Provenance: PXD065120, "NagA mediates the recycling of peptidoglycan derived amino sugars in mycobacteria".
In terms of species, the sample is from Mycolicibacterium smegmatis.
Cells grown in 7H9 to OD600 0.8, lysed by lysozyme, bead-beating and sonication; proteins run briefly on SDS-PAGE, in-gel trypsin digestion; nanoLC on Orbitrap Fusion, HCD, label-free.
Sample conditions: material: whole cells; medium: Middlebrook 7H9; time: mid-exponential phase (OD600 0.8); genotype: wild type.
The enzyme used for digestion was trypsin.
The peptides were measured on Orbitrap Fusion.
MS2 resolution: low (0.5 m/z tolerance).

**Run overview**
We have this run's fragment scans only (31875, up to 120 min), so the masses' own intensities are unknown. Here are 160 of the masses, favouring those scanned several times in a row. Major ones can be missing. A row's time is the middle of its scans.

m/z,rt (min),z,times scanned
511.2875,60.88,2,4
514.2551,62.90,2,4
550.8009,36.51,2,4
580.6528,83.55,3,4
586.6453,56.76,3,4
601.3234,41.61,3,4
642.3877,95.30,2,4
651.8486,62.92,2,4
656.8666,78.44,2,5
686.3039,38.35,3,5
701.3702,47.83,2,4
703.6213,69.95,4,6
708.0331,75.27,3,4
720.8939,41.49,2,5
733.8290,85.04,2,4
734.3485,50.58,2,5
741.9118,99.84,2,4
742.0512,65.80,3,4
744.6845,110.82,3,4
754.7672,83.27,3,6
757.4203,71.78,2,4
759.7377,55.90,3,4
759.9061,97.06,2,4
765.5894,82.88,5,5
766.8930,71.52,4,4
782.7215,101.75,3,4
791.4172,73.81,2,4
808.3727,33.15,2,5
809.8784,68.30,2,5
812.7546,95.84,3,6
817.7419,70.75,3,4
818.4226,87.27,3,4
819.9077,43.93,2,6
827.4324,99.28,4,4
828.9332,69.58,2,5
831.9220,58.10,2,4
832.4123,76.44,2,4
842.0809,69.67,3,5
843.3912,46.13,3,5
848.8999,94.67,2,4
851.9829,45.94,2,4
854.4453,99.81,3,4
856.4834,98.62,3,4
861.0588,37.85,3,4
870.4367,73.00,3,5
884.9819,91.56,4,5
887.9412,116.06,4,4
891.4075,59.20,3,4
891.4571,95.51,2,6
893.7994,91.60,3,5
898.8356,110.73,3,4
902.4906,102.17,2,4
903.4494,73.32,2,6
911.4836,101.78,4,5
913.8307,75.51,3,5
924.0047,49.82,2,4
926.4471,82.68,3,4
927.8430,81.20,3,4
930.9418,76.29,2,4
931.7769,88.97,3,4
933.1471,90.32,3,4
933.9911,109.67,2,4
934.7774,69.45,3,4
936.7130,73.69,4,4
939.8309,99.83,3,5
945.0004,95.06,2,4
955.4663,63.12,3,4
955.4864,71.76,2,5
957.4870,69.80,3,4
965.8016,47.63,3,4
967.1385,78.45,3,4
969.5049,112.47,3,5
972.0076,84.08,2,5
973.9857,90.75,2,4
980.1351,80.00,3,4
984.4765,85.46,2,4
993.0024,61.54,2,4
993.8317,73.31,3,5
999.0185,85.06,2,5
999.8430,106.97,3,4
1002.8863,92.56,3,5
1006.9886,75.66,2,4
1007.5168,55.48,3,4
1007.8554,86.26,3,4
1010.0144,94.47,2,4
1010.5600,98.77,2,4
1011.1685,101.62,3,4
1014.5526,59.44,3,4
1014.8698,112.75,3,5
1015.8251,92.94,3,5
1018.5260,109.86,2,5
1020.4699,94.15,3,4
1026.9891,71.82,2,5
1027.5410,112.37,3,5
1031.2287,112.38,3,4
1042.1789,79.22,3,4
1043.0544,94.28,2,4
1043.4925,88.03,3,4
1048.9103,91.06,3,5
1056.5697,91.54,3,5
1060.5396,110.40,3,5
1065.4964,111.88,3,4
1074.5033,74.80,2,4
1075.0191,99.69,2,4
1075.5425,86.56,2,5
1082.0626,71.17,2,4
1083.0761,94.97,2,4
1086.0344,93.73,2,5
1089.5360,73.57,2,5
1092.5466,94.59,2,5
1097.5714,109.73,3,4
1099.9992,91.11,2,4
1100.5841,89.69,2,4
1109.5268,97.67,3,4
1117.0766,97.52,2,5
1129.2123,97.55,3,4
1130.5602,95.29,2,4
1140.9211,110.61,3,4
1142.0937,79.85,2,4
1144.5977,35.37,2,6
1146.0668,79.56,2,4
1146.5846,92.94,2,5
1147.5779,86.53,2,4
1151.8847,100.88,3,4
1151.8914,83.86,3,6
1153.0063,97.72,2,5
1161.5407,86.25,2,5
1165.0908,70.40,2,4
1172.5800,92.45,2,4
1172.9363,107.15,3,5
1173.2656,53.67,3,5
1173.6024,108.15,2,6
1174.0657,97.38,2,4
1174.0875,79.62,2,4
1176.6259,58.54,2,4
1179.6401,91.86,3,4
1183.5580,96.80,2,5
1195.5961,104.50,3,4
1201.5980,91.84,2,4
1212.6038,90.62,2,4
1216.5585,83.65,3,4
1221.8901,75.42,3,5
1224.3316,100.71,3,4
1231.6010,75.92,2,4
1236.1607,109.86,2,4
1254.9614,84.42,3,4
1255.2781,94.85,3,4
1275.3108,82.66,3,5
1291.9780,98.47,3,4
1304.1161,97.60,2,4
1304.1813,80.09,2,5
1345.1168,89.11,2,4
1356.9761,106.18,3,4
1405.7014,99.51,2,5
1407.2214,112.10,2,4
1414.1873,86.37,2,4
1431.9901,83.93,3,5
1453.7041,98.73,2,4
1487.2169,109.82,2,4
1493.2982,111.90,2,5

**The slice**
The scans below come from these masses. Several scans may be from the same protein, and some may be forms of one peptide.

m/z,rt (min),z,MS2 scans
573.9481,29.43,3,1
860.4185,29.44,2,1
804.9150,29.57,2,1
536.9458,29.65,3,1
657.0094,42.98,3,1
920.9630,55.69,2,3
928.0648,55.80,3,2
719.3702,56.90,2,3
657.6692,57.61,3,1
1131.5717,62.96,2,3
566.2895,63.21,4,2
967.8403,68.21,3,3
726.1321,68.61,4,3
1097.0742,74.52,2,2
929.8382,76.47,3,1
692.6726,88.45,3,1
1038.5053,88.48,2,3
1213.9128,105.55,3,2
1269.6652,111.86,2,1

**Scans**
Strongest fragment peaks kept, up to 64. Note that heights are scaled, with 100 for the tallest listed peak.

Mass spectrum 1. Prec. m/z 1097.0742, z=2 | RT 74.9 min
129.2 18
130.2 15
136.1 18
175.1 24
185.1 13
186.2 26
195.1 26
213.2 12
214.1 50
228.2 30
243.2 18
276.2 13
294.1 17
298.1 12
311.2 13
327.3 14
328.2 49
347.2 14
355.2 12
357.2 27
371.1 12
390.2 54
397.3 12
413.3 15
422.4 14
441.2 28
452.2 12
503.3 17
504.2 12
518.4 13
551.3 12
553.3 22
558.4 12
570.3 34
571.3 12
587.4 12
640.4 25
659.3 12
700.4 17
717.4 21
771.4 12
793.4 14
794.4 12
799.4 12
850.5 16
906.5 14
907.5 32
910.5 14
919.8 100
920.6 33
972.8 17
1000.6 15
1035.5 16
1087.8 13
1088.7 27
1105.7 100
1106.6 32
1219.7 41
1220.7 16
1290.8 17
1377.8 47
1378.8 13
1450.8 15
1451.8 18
Matched peaks:
mz,ion
175.1,y1 +R
276.2,y2 +T
390.2,y4 +GG
503.3,y5 +I
640.4,y6 +H
850.5,y8 +PI
907.5,y9 +G
1105.7,y11 +PT
1219.7,y12 +N
1290.8,y13 +A
1377.8,y14 +S
214.1,b2 +NV
328.2,b3 +N
441.2,b4 +L
570.3,b5 +E
717.4,b6 +F
311.2,b3-NH3
553.3,b5-NH3
700.4,b6-NH3
799.4,b7-NH3
186.2,a2
413.3,a4
571.3,b5 isotope
1106.6,y11 isotope
1220.7,y12 isotope
1378.8,y14 isotope
ID: NVNLEFVSANPTGPIHIGGTR (very strong)
Source protein: Arginine--tRNA ligase (argS, Q9X5M0)

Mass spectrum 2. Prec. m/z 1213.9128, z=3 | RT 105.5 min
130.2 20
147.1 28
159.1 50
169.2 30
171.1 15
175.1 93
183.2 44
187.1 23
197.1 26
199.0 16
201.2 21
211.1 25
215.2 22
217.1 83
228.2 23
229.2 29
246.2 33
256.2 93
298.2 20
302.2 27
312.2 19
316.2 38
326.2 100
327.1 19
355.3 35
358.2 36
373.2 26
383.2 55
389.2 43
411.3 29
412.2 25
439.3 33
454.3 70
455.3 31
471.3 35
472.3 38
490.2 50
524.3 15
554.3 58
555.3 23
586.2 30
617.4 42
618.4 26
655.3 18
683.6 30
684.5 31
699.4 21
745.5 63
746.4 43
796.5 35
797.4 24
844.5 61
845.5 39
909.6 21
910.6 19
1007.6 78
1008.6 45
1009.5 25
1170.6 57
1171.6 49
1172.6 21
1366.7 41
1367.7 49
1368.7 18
Matched peaks:
mz,ion
383.2,y3 +HAR
454.3,y4 +A
617.4,y5 +Y
745.5,y6 +Q
373.2,y6 2+
844.5,y7 +V
1007.6,y8 +Y
1170.6,y9 +Y
1366.7,y11 +PV
389.2,b4
490.2,b5 +T
229.2,y2-NH3
256.2,b3-H2O
472.3,b5-H2O
147.1,a2
175.1,b2 or y1
246.2,y2 or a3
159.1,immonium W
845.5,y7 isotope
1008.6,y8 isotope
1171.6,y9 isotope
ID: SSVDTPIDIDLELWSSASNENPVYYVQYAHAR (strong)
Source protein: Arginine--tRNA ligase (argS, Q9X5M0)

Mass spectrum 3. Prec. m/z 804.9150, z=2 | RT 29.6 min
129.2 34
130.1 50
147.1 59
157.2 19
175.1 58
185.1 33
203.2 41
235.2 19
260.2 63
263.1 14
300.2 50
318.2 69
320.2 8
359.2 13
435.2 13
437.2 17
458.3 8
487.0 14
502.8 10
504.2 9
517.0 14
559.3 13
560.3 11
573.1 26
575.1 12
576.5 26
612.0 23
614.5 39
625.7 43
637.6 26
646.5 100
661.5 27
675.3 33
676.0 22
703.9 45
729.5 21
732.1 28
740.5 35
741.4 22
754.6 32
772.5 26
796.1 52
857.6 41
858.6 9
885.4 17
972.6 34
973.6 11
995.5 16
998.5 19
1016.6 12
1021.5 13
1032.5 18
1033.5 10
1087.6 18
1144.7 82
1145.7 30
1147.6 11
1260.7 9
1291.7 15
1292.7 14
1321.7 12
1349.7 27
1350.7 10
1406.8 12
Matched peaks:
mz,ion
147.1,y1 +K
260.2,y2 +I
359.2,y3 +V
458.3,y4 +V
614.5,y5 +R
729.5,y6 +D
857.6,y7 +K
972.6,y8 +D
487.0,y8 2+
1087.6,y9 +D
1144.7,y10 +G
573.1,y10 2+
1291.7,y11 +F
646.5,y11 2+
1406.8,y12 +D
703.9,y12 2+
754.6,y13 2+ +T
203.2,b2 +TT
318.2,b3 +D
995.5,b9
576.5,b10 2+ +R
625.7,b11 2+ +V
1349.7,b12 +V
675.3,b12 2+
732.1,b13 2+ +I
129.2,y1-H2O
130.1,y1-NH3
637.6,y11-H2O 2+
185.1,b2-H2O
300.2,b3-H2O
504.2,b5-H2O
175.1,a2
437.2,a4
1321.7,a12
796.1,p-H2O 2+
858.6,y7 isotope
973.6,y8 isotope
1145.7,y10 isotope
1292.7,y11 isotope
1350.7,b12 isotope
ID: TTDFGDDKDRVVIK (very strong)
Source protein: Arginine--tRNA ligase (argS, Q9X5M0)

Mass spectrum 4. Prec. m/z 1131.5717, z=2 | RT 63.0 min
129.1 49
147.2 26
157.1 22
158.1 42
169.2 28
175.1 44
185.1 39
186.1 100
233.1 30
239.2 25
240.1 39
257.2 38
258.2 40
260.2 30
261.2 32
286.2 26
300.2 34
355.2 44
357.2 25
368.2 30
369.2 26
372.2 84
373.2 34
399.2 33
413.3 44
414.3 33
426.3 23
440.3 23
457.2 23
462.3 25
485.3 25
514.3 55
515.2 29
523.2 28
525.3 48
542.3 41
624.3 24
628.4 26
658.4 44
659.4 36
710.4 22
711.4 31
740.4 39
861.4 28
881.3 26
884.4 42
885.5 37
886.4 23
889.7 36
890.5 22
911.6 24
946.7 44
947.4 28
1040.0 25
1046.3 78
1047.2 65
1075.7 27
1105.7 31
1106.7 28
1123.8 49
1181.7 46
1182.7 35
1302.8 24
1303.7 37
Matched peaks:
mz,ion
147.2,y1 +K
413.3,y3 +HE
514.3,y4 +T
740.4,y6 +LL
1105.7,y9 +HLD
889.7,y16 2+
186.1,b2 +NA
257.2,b3 +A
372.2,b4 +D
485.3,b5 +L
542.3,b6 +G
129.1,y1-H2O
169.2,b2-NH3
239.2,b3-H2O
355.2,b4-NH3
525.3,b6-NH3
624.3,b7-NH3
710.4,b8-H2O
711.4,b8-NH3
158.1,a2
457.2,a5
ID: NAADLGVSVNTDHLDLLTHEK (very strong)
Source protein: Arginine--tRNA ligase (argS, Q9X5M0)

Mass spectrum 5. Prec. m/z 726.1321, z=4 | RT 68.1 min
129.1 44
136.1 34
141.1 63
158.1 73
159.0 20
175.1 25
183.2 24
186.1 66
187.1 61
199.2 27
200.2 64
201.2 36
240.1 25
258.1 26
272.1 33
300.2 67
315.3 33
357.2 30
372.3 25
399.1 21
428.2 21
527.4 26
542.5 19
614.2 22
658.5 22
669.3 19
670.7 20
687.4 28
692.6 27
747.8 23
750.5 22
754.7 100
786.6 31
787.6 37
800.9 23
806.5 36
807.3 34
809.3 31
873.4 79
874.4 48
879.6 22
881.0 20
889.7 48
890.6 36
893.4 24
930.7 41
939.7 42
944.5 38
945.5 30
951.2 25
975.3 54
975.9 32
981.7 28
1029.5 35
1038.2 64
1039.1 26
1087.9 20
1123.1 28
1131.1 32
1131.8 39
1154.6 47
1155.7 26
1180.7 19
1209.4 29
Compared with scan 4, the neutral mass is about 639.37 Da heavier. The peaks in common include that scan's b2 and b4. Moved by the same mass, divided by the ion's charge: scan 4's y1 to 786.6 (y7 here), y16 2+ to 1209.4 (y22 2+ here).
Matched peaks:
mz,ion
175.1,y1 +R
658.5,y6
786.6,y7 +K
747.8,y13 2+
873.4,y15 2+ +HL
930.7,y16 2+ +D
1038.2,y18 2+ +NT
692.6,y18 3+
1087.9,y19 2+ +V
1131.1,y20 2+ +S
754.7,y20 3+
1180.7,y21 2+ +V
787.6,y21 3+
1209.4,y22 2+ +G
806.5,y22 3+
186.1,b2 +NA
372.3,b4 +AD
240.1,b3-NH3
158.1,a2
ID: NAADLGVSVNTDHLDLLTHEKEGALIR (very strong)
Source protein: Arginine--tRNA ligase (argS, Q9X5M0)

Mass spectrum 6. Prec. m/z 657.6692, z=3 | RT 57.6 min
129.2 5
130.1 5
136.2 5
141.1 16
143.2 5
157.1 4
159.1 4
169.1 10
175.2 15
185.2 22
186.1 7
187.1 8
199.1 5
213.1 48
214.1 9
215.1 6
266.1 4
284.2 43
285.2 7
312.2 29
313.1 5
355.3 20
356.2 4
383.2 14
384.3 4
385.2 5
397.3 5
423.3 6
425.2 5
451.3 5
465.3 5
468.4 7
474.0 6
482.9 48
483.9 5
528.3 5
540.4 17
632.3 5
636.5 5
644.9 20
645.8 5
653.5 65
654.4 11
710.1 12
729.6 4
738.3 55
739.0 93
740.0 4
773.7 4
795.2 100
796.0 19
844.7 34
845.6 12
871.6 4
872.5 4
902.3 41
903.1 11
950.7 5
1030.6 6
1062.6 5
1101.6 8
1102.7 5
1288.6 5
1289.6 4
Matched peaks:
mz,ion
175.2,y1 +R
423.3,y3 +TF
482.9,y7 2+
540.4,y8 2+ +D
653.5,y10 2+ +PE
710.1,y11 2+ +L
738.3,y12 2+ +G
795.2,y13 2+ +L
844.7,y14 2+ +V
902.3,y15 2+ +D
950.7,y16 2+ +P
169.1,b2 +AP
284.2,b3 +D
383.2,b4 +V
632.3,b12 2+
157.1,y1-H2O
1062.6,y8-NH3
1288.6,y10-NH3
266.1,b3-H2O
141.1,a2
384.3,b4 isotope
1289.6,y10-NH3 isotope
ID: APDVLGLPEDQQRETFR (very strong)
Source protein: Arginine--tRNA ligase (argS, Q9X5M0)

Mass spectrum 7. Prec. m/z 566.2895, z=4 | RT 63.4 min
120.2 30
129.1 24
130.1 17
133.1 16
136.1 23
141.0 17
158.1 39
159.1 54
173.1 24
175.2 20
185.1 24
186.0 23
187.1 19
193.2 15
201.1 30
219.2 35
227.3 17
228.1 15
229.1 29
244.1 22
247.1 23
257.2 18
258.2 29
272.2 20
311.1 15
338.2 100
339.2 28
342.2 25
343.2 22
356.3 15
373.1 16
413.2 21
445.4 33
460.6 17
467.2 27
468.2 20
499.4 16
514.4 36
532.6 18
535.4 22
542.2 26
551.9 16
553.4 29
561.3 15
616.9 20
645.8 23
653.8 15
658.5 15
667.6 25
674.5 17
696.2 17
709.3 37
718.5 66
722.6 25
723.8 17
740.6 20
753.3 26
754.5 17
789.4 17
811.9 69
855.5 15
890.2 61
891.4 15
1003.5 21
The same neutral mass as scan 4, at another charge and at about the same time. The peaks in common include that scan's b3, b6, y3, y4 and y6.
Matched peaks:
mz,ion
413.2,y3 +HEK
514.4,y4 +T
740.6,y6 +LL
855.5,y7 +D
553.4,y9 2+ +HL
718.5,y12 2+ +NTD
811.9,y14 2+ +SV
1003.5,y18 2+
257.2,b3 +NAA
542.2,b6 +DLG
467.2,b5-H2O
158.1,a2
229.1,a3
129.1,y1-H2O or b3 2+
ID: NAADLGVSVNTDHLDLLTHEK (very strong)
Source protein: Arginine--tRNA ligase (argS, Q9X5M0)

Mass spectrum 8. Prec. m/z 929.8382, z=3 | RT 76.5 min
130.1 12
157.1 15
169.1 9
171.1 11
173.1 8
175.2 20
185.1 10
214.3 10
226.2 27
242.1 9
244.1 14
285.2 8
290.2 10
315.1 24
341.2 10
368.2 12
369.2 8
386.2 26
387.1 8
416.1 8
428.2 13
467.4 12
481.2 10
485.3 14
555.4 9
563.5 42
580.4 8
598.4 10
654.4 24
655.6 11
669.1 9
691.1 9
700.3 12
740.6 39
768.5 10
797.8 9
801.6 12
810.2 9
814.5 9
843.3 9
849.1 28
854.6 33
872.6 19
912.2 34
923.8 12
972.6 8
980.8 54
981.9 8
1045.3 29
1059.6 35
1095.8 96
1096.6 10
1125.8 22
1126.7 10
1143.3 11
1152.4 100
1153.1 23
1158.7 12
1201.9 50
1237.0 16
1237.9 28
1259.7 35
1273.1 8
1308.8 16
Matched peaks:
mz,ion
175.2,y1 +R
428.2,y3 +RP
1125.8,y10
563.5,y10 2+
691.1,y13 2+ +AAL
740.6,y14 2+ +V
797.8,y15 2+ +D
854.6,y16 2+ +L
912.2,y17 2+ +D
980.8,y18 2+ +H
1045.3,y19 2+ +E
1095.8,y20 2+ +T
1152.4,y21 2+ +L
1201.9,y22 2+ +V
801.6,y22 3+
1273.1,y24 2+ +AA
849.1,y24 3+
173.1,b2 +AT
244.1,b3 +A
315.1,b4 +A
386.2,b5 +A
485.3,b6 +V
598.4,b7 +L
157.1,y1-H2O
226.2,b3-H2O
368.2,b5-H2O
467.4,b6-H2O
580.4,b7-H2O
387.1,b5 isotope
1126.7,y10 isotope
ID: ATAAAVLTEHDLDVAALPATVTVERPR (very strong)
Source protein: Arginine--tRNA ligase (argS, Q9X5M0)

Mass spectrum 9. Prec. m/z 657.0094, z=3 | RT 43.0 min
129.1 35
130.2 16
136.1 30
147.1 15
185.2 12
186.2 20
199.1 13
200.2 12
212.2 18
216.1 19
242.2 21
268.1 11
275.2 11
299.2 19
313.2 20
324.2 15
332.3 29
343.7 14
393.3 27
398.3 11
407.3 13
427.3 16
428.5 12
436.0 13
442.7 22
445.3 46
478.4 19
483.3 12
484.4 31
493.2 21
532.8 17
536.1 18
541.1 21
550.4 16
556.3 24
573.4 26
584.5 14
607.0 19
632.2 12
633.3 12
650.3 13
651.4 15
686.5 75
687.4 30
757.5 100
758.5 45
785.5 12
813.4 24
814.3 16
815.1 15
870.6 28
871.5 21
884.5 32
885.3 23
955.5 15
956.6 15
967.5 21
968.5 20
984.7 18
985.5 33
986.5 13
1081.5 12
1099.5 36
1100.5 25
Matched peaks:
mz,ion
147.1,y1 +K
275.2,y2 +K
332.3,y3 +G
445.3,y4 +L
573.4,y5 +Q
686.5,y6 +L
343.7,y6 2+
757.5,y7 +A
870.6,y8 +L
436.0,y8 2+
984.7,y9 +N
212.2,b2 +NP
268.1,b5 2+ +EHG
650.3,b6 +D
813.4,b7 +Y
407.3,b7 2+
884.5,b8 +A
442.7,b8 2+
985.5,b9 +T
1099.5,b10 +N
550.4,b10 2+
607.0,b11 2+ +L
129.1,y1-H2O
427.3,y4-H2O
556.3,y5-NH3
324.2,b3-NH3
967.5,b9-H2O
1081.5,b10-H2O
313.2,a3
484.4,b9-H2O 2+ or y9-NH3 2+
493.2,b9 2+ or y9 2+
136.1,immonium Y
687.4,y6 isotope
758.5,y7 isotope
885.3,b8 isotope
986.5,b9 isotope
1100.5,b10 isotope
ID: NPEHGDYATNLALQLGKK (very strong)
Source protein: Arginine--tRNA ligase (argS, Q9X5M0)

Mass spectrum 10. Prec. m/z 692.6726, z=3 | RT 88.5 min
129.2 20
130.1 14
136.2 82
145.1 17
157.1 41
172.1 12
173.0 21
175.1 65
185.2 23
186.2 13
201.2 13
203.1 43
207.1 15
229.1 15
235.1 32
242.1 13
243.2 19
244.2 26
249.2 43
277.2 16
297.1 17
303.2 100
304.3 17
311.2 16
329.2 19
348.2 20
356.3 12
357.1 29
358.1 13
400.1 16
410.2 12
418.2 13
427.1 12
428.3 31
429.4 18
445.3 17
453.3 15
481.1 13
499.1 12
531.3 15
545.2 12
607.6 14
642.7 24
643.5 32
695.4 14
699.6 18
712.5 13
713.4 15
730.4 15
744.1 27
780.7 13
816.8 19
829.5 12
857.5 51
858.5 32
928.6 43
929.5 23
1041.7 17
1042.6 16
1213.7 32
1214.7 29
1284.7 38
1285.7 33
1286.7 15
Matched peaks:
mz,ion
175.1,y1 +R
303.2,y2 +K
418.2,y3 +D
531.3,y4 +L
857.5,y6 +YY
928.6,y7 +A
1041.7,y8 +L
1213.7,y10 +GD
607.6,y10 2+
1284.7,y11 +A
642.7,y11 2+
699.6,y12 2+ +I
816.8,y14 2+ +AY
203.1,b2 +SD
445.3,b5 +GNA
157.1,y1-H2O
242.1,b3-H2O
357.1,b4-NH3
427.1,b5-H2O
136.2,immonium Y
858.5,y6 isotope
929.5,y7 isotope
1214.7,y10 isotope
1285.7,y11 isotope
ID: SDGNAAYIAGDLAYYLDKR (very strong)
Source protein: Arginine--tRNA ligase (argS, Q9X5M0)

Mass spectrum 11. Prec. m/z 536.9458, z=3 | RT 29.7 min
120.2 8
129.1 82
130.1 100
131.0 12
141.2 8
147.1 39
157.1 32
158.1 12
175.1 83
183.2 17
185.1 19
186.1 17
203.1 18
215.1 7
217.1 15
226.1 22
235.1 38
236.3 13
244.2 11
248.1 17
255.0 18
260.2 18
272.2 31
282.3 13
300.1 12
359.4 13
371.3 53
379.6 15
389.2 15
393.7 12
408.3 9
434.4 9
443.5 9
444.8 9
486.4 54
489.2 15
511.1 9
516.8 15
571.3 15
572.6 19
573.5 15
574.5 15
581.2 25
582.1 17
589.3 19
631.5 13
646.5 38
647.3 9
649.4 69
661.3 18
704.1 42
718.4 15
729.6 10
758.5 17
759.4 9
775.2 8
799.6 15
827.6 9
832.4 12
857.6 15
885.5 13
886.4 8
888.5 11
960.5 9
Same neutral mass as scan 3, in a different charge state and at about the same time. Shared peaks include scan 3's b2, y1, y2, y3, y6, y7, y11 2+ and y12 2+.
Matched peaks:
mz,ion
147.1,y1 +K
260.2,y2 +I
359.4,y3 +V
729.6,y6 +DRV
857.6,y7 +K
646.5,y11 2+
704.1,y12 2+ +D
203.1,b2 +TT
129.1,y1-H2O
185.1,b2-H2O
300.1,b3-H2O
175.1,a2
120.2,immonium F
ID: TTDFGDDKDRVVIK (very strong)
Source protein: Arginine--tRNA ligase (argS, Q9X5M0)

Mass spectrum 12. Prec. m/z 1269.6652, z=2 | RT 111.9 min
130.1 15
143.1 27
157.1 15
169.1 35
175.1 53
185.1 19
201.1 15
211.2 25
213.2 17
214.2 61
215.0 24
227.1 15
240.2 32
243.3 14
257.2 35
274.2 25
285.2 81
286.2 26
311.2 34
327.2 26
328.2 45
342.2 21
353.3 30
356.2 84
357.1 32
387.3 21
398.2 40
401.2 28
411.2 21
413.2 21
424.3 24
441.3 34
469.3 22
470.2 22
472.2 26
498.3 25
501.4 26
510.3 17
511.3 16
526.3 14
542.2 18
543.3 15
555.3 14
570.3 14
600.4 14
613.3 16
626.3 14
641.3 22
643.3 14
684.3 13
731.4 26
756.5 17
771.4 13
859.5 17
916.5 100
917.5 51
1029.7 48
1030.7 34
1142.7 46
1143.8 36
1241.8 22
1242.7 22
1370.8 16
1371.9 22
Matched peaks:
mz,ion
175.1,y1 +R
274.2,y2 +V
387.3,y3 +L
501.4,y4 +N
600.4,y5 +V
731.4,y6 +M
859.5,y7 +Q
916.5,y8 +G
1029.7,y9 +I
1142.7,y10 +L
1241.8,y11 +V
1370.8,y12 +E
143.1,b2 +AA
214.2,b3 +A
285.2,b4 +A
356.2,b5 +A
469.3,b6 +L
526.3,b7 +G
641.3,b8 +D
756.5,b9 +D
157.1,y1-H2O
328.2,a5
441.3,a6
498.3,a7
613.3,a8
257.2,a4 or y2-NH3
917.5,y8 isotope
1030.7,y9 isotope
1143.8,y10 isotope
1242.7,y11 isotope
ID: AAAAALGDDPDTVEVLIGQMVNLVR (very strong)
Source protein: Arginine--tRNA ligase (argS, Q9X5M0)

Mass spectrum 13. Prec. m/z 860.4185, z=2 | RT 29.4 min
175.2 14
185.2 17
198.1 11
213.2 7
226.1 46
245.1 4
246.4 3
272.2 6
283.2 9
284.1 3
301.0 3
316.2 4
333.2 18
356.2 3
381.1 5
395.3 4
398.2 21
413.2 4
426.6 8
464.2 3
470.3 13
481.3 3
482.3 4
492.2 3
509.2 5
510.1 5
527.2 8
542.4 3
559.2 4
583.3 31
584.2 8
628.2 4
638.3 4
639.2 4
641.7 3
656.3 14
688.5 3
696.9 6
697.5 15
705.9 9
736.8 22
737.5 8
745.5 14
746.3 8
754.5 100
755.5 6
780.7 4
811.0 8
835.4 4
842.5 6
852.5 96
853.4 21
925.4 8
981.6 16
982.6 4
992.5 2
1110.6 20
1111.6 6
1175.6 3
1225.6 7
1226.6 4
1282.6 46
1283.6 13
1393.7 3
Matched peaks:
mz,ion
175.2,y1 +R
333.2,y3 +SA
470.3,y4 +H
583.3,y5 +L
852.5,y8 +PGD
981.6,y9 +E
1110.6,y10 +E
1225.6,y11 +D
1282.6,y12 +G
641.7,y12 2+
705.9,y13 2+ +Q
754.5,y14 2+ +P
811.0,y15 2+ +L
213.2,b2 +VL
316.2,y3-NH3
737.5,y7-H2O
835.4,y8-NH3
482.3,y9-H2O 2+
1393.7,y13-NH3
696.9,y13-H2O 2+
745.5,y14-H2O 2+
185.2,a2
584.2,y5 isotope
853.4,y8 isotope
982.6,y9 isotope
1111.6,y10 isotope
1226.6,y11 isotope
1283.6,y12 isotope
ID: VLPQGDEEPGDLHSAR (very strong)
Source protein: Arginine--tRNA ligase (argS, Q9X5M0)

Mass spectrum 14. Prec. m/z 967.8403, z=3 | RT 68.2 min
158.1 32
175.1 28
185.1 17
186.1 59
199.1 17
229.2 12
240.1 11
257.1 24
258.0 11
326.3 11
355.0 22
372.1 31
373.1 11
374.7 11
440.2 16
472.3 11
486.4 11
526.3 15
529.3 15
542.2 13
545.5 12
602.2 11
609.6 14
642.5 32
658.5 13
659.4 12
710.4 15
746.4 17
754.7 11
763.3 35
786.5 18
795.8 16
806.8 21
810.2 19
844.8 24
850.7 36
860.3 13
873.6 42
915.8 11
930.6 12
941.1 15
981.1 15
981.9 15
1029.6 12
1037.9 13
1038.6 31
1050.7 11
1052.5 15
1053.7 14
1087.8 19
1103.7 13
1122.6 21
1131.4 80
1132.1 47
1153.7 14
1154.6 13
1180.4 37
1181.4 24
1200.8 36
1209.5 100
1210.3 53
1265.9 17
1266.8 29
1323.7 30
Same neutral mass as scan 5, in a different charge state and at about the same time. The peaks in common include scan 5's y7, y16 2+, y19 2+, y20 2+, y20 3+, y21 2+, y22 2+ and y22 3+.
Matched peaks:
mz,ion
175.1,y1 +R
472.3,y4 +ALI
529.3,y5 +G
658.5,y6 +E
786.5,y7 +K
1052.5,y9 +HE
1153.7,y10 +T
1266.8,y11 +L
930.6,y16 2+
981.1,y17 2+ +T
1087.8,y19 2+ +VN
1131.4,y20 2+ +S
754.7,y20 3+
1180.4,y21 2+ +V
1209.5,y22 2+ +G
806.8,y22 3+
1265.9,y23 2+ +L
186.1,b2 +NA
257.1,b3 +A
372.1,b4 +D
542.2,b6 +LG
240.1,b3-NH3
710.4,b8-H2O
158.1,a2
229.2,a3
373.1,b4 isotope
ID: NAADLGVSVNTDHLDLLTHEKEGALIR (very strong)
Source protein: Arginine--tRNA ligase (argS, Q9X5M0)

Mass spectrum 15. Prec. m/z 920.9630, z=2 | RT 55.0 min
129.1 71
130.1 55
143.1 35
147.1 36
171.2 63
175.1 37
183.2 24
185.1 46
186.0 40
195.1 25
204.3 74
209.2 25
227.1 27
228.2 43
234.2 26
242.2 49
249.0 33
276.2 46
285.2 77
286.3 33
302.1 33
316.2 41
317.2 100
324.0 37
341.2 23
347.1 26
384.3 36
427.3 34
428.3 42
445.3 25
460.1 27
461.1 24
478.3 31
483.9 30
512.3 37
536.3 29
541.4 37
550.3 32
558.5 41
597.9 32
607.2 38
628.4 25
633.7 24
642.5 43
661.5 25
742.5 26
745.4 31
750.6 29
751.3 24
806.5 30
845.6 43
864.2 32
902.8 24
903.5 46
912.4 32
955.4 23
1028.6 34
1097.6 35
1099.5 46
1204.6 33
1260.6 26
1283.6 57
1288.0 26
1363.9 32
Against scan 9, this peptide measures about 128.09 Da lighter. Recurring here: that scan's b10 and y1. Moved by the same mass: scan 9's y3 to 204.3 (y2 here), y4 to 317.2 (y3 here), y5 to 445.3 (y4 here), y6 to 558.5 (y5 here), y8 to 742.5 (y7 here).
Matched peaks:
mz,ion
147.1,y1 +K
204.3,y2 +G
317.2,y3 +L
445.3,y4 +Q
558.5,y5 +L
742.5,y7 +LA
1028.6,y10 +ATN
1363.9,y13 +GDY
751.3,y14 2+ +H
864.2,y16 2+ +PE
341.2,b3 +NPE
478.3,b4 +H
1099.5,b10
1283.6,b12 +LA
642.5,b12 2+
427.3,y4-H2O
195.1,b2-NH3
460.1,b4-H2O
912.4,p-H2O 2+
ID: NPEHGDYATNLALQLGK (very strong)
Source protein: Arginine--tRNA ligase (argS, Q9X5M0)

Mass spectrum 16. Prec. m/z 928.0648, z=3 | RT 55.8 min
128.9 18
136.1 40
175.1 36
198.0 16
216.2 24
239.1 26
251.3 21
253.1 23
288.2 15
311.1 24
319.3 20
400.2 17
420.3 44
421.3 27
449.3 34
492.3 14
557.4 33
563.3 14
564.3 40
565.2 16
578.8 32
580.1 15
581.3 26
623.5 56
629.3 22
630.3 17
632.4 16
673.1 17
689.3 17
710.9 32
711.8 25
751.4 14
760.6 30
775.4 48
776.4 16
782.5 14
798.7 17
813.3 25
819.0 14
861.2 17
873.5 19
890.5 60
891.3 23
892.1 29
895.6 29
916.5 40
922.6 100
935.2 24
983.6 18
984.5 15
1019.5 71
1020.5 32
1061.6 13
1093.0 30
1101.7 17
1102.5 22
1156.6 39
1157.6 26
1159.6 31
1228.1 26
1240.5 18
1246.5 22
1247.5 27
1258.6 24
Matched peaks:
mz,ion
175.1,y1 +R
319.3,y3 +SG
420.3,y4 +T
557.4,y5 +H
775.4,y7 +SM
890.5,y8 +D
1019.5,y9 +E
1156.6,y10 +H
578.8,y10 2+
629.3,y11 2+ +T
710.9,y12 2+ +Y
760.6,y13 2+ +V
1101.7,y19 2+
819.0,y21 3+ +HD
216.2,b2 +QS
581.3,b5 +LHD
632.4,b11 2+
1240.5,y11-NH3
311.1,b3-H2O
449.3,b4-NH3
563.3,b5-H2O
564.3,b5-NH3
1246.5,b11-NH3
873.5,b15-H2O 2+ or y8-NH3
136.1,immonium Y
565.2,b5-NH3 isotope
776.4,y7 isotope
1020.5,y9 isotope
1157.6,y10 isotope
ID: QSLHDFGTDFDVYTHEDSMHTSGR (very strong)
Source protein: Arginine--tRNA ligase (argS, Q9X5M0)

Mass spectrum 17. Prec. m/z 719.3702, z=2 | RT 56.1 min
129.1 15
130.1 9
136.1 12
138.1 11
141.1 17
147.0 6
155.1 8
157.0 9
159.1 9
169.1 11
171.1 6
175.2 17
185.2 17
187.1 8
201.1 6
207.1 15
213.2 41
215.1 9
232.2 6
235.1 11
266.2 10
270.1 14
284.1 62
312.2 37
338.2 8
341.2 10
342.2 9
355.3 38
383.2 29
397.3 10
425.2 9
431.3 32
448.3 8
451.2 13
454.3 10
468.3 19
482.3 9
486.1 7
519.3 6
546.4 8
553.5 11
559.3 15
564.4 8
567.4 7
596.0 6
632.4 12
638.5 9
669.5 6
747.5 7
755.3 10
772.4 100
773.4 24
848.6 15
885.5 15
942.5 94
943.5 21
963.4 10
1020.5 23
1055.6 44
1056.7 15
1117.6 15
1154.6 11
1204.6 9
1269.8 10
Against scan 6, this peptide measures about 533.26 Da lighter. The peaks in common include that scan's b2, b3, b4 and y1.
Matched peaks:
mz,ion
175.2,y1 +R
431.3,y3 +QQ
546.4,y4 +D
772.4,y6 +PE
885.5,y7 +L
942.5,y8 +G
1055.6,y9 +L
1154.6,y10 +V
1269.8,y11 +D
169.1,b2 +AP
284.1,b3 +D
383.2,b4 +V
755.3,y6-NH3
519.3,y9-H2O 2+
266.2,b3-H2O
1117.6,b11-H2O
141.1,a2
355.3,a4
468.3,a5
638.5,a7
773.4,y6 isotope
943.5,y8 isotope
1056.7,y9 isotope
ID: APDVLGLPEDQQR (very strong)
Source protein: Arginine--tRNA ligase (argS, Q9X5M0)

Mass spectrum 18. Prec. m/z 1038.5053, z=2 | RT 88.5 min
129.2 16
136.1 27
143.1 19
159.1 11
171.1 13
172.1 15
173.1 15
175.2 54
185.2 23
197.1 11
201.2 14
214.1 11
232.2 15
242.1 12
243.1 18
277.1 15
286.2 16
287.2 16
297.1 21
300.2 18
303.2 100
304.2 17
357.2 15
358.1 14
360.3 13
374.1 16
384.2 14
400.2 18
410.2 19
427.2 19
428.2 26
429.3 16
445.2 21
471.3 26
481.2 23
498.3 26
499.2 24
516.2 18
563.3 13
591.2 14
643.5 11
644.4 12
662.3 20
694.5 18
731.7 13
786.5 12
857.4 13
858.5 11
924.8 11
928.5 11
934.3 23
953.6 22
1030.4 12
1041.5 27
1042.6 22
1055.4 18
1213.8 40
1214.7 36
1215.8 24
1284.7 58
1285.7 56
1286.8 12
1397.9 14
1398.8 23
Same neutral mass as scan 10, in a different charge state and at about the same time. Shared peaks include that scan's b5, y1, y2, y6, y7, y8, y10 and y11.
Matched peaks:
mz,ion
175.2,y1 +R
303.2,y2 +K
694.5,y5 +YLD
857.4,y6 +Y
928.5,y7 +A
1041.5,y8 +L
1213.8,y10 +GD
1284.7,y11 +A
1397.9,y12 +I
374.1,b4
445.2,b5 +A
516.2,b6 +A
185.2,b2-H2O
242.1,b3-H2O
357.2,b4-NH3
427.2,b5-H2O
428.2,b5-NH3
498.3,b6-H2O
662.3,b7-NH3
232.2,a3
136.1,immonium Y
1042.6,y8 isotope
1214.7,y10 isotope
1285.7,y11 isotope
ID: SDGNAAYIAGDLAYYLDKR (very strong)
Source protein: Arginine--tRNA ligase (argS, Q9X5M0)

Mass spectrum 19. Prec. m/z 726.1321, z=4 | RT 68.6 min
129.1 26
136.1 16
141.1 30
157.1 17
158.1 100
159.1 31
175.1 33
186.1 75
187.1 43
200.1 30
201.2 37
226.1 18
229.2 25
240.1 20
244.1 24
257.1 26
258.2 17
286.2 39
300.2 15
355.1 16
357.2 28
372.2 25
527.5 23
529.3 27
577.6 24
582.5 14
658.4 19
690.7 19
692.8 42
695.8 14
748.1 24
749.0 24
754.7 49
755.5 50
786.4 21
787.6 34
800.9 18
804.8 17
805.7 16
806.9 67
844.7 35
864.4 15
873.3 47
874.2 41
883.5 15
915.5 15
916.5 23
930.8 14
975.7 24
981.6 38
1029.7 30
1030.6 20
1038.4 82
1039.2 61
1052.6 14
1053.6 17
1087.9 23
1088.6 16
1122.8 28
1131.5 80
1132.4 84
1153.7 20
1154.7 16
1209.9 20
The same precursor as scan 5 and at about the same time. The peaks in common include that scan's y13 2+, y15 2+, y16 2+, y18 2+, y19 2+, y20 2+, y20 3+ and y21 3+.
Matched peaks:
mz,ion
175.1,y1 +R
201.2,y3 2+ +LI
529.3,y5 +GA
658.4,y6 +E
786.4,y7 +K
915.5,y8 +E
1052.6,y9 +H
1153.7,y10 +T
577.6,y10 2+
690.7,y12 2+ +LL
748.1,y13 2+ +D
873.3,y15 2+ +HL
582.5,y15 3+
930.8,y16 2+ +D
1038.4,y18 2+ +NT
1087.9,y19 2+ +V
1131.5,y20 2+ +S
754.7,y20 3+
787.6,y21 3+ +V
186.1,b2 +NA
257.1,b3 +A
372.2,b4 +D
157.1,y1-H2O
240.1,b3-NH3
355.1,b4-NH3
916.5,b18-H2O 2+
158.1,a2
229.2,a3
804.8,y14 2+ or b23-H2O 3+
1154.7,y10 isotope
ID: NAADLGVSVNTDHLDLLTHEKEGALIR (very strong)
Source protein: Arginine--tRNA ligase (argS, Q9X5M0)

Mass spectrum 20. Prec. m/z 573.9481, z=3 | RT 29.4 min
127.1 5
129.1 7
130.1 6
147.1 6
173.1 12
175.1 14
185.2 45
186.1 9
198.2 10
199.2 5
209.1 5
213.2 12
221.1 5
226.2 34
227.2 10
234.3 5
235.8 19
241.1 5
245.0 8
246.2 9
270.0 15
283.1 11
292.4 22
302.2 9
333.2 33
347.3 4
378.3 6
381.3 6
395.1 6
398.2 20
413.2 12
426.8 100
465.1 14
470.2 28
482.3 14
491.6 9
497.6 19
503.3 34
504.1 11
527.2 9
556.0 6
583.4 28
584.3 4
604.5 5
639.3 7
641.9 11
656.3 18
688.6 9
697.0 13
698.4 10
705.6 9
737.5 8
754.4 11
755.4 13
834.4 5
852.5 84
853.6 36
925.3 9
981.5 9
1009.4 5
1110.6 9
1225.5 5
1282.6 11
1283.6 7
Same neutral mass as scan 13, in a different charge state and at about the same time. The peaks in common include scan 13's y5, y8, y9, y10, y11, y12, y12 2+ and y14 2+.
Matched peaks:
mz,ion
175.1,y1 +R
246.2,y2 +A
333.2,y3 +S
470.2,y4 +H
235.8,y4 2+
583.4,y5 +L
698.4,y6 +D
755.4,y7 +G
378.3,y7 2+
852.5,y8 +P
426.8,y8 2+
981.5,y9 +E
491.6,y9 2+
1110.6,y10 +E
556.0,y10 2+
1225.5,y11 +D
1282.6,y12 +G
641.9,y12 2+
754.4,y14 2+ +PQ
213.2,b2 +VL
737.5,y7-H2O
834.4,y8-H2O
482.3,y9-H2O 2+
604.5,y11-H2O 2+
697.0,y13-H2O 2+
185.2,a2
584.3,y5 isotope
853.6,y8 isotope
1283.6,y12 isotope
ID: VLPQGDEEPGDLHSAR (very strong)
Source protein: Arginine--tRNA ligase (argS, Q9X5M0)

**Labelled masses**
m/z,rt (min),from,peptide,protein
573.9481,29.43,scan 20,VLPQGDEEPGDLHSAR,argS
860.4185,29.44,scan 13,VLPQGDEEPGDLHSAR,argS
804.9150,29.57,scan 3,TTDFGDDKDRVVIK,argS
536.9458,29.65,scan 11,TTDFGDDKDRVVIK,argS
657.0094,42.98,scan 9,NPEHGDYATNLALQLGKK,argS
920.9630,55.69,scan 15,NPEHGDYATNLALQLGK,argS
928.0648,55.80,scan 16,QSLHDFGTDFDVYTHEDSMHTSGR,argS
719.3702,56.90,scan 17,APDVLGLPEDQQR,argS
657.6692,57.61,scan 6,APDVLGLPEDQQRETFR,argS
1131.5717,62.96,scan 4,NAADLGVSVNTDHLDLLTHEK,argS
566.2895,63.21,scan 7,NAADLGVSVNTDHLDLLTHEK,argS
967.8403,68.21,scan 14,NAADLGVSVNTDHLDLLTHEKEGALIR,argS
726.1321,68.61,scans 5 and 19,NAADLGVSVNTDHLDLLTHEKEGALIR,argS
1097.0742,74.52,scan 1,NVNLEFVSANPTGPIHIGGTR,argS
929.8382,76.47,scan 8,ATAAAVLTEHDLDVAALPATVTVERPR,argS
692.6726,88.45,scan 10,SDGNAAYIAGDLAYYLDKR,argS
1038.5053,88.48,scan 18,SDGNAAYIAGDLAYYLDKR,argS
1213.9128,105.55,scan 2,SSVDTPIDIDLELWSSASNENPVYYVQYAHAR,argS
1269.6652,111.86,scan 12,AAAAALGDDPDTVEVLIGQMVNLVR,argS

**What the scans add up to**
- Scans 1, 2, 3, 4, 5, 6, 7, 8, 9, 10, 11, 12, 13, 14, 15, 16, 17, 18, 19 and 20: 14 peptides of Arginine--tRNA ligase (argS, Q9X5M0). These scans cover residues 12-56, 122-142, 211-227, 240-263, 288-320, 344-368, 404-435, 442-468 and 509-524 of its 550 residues.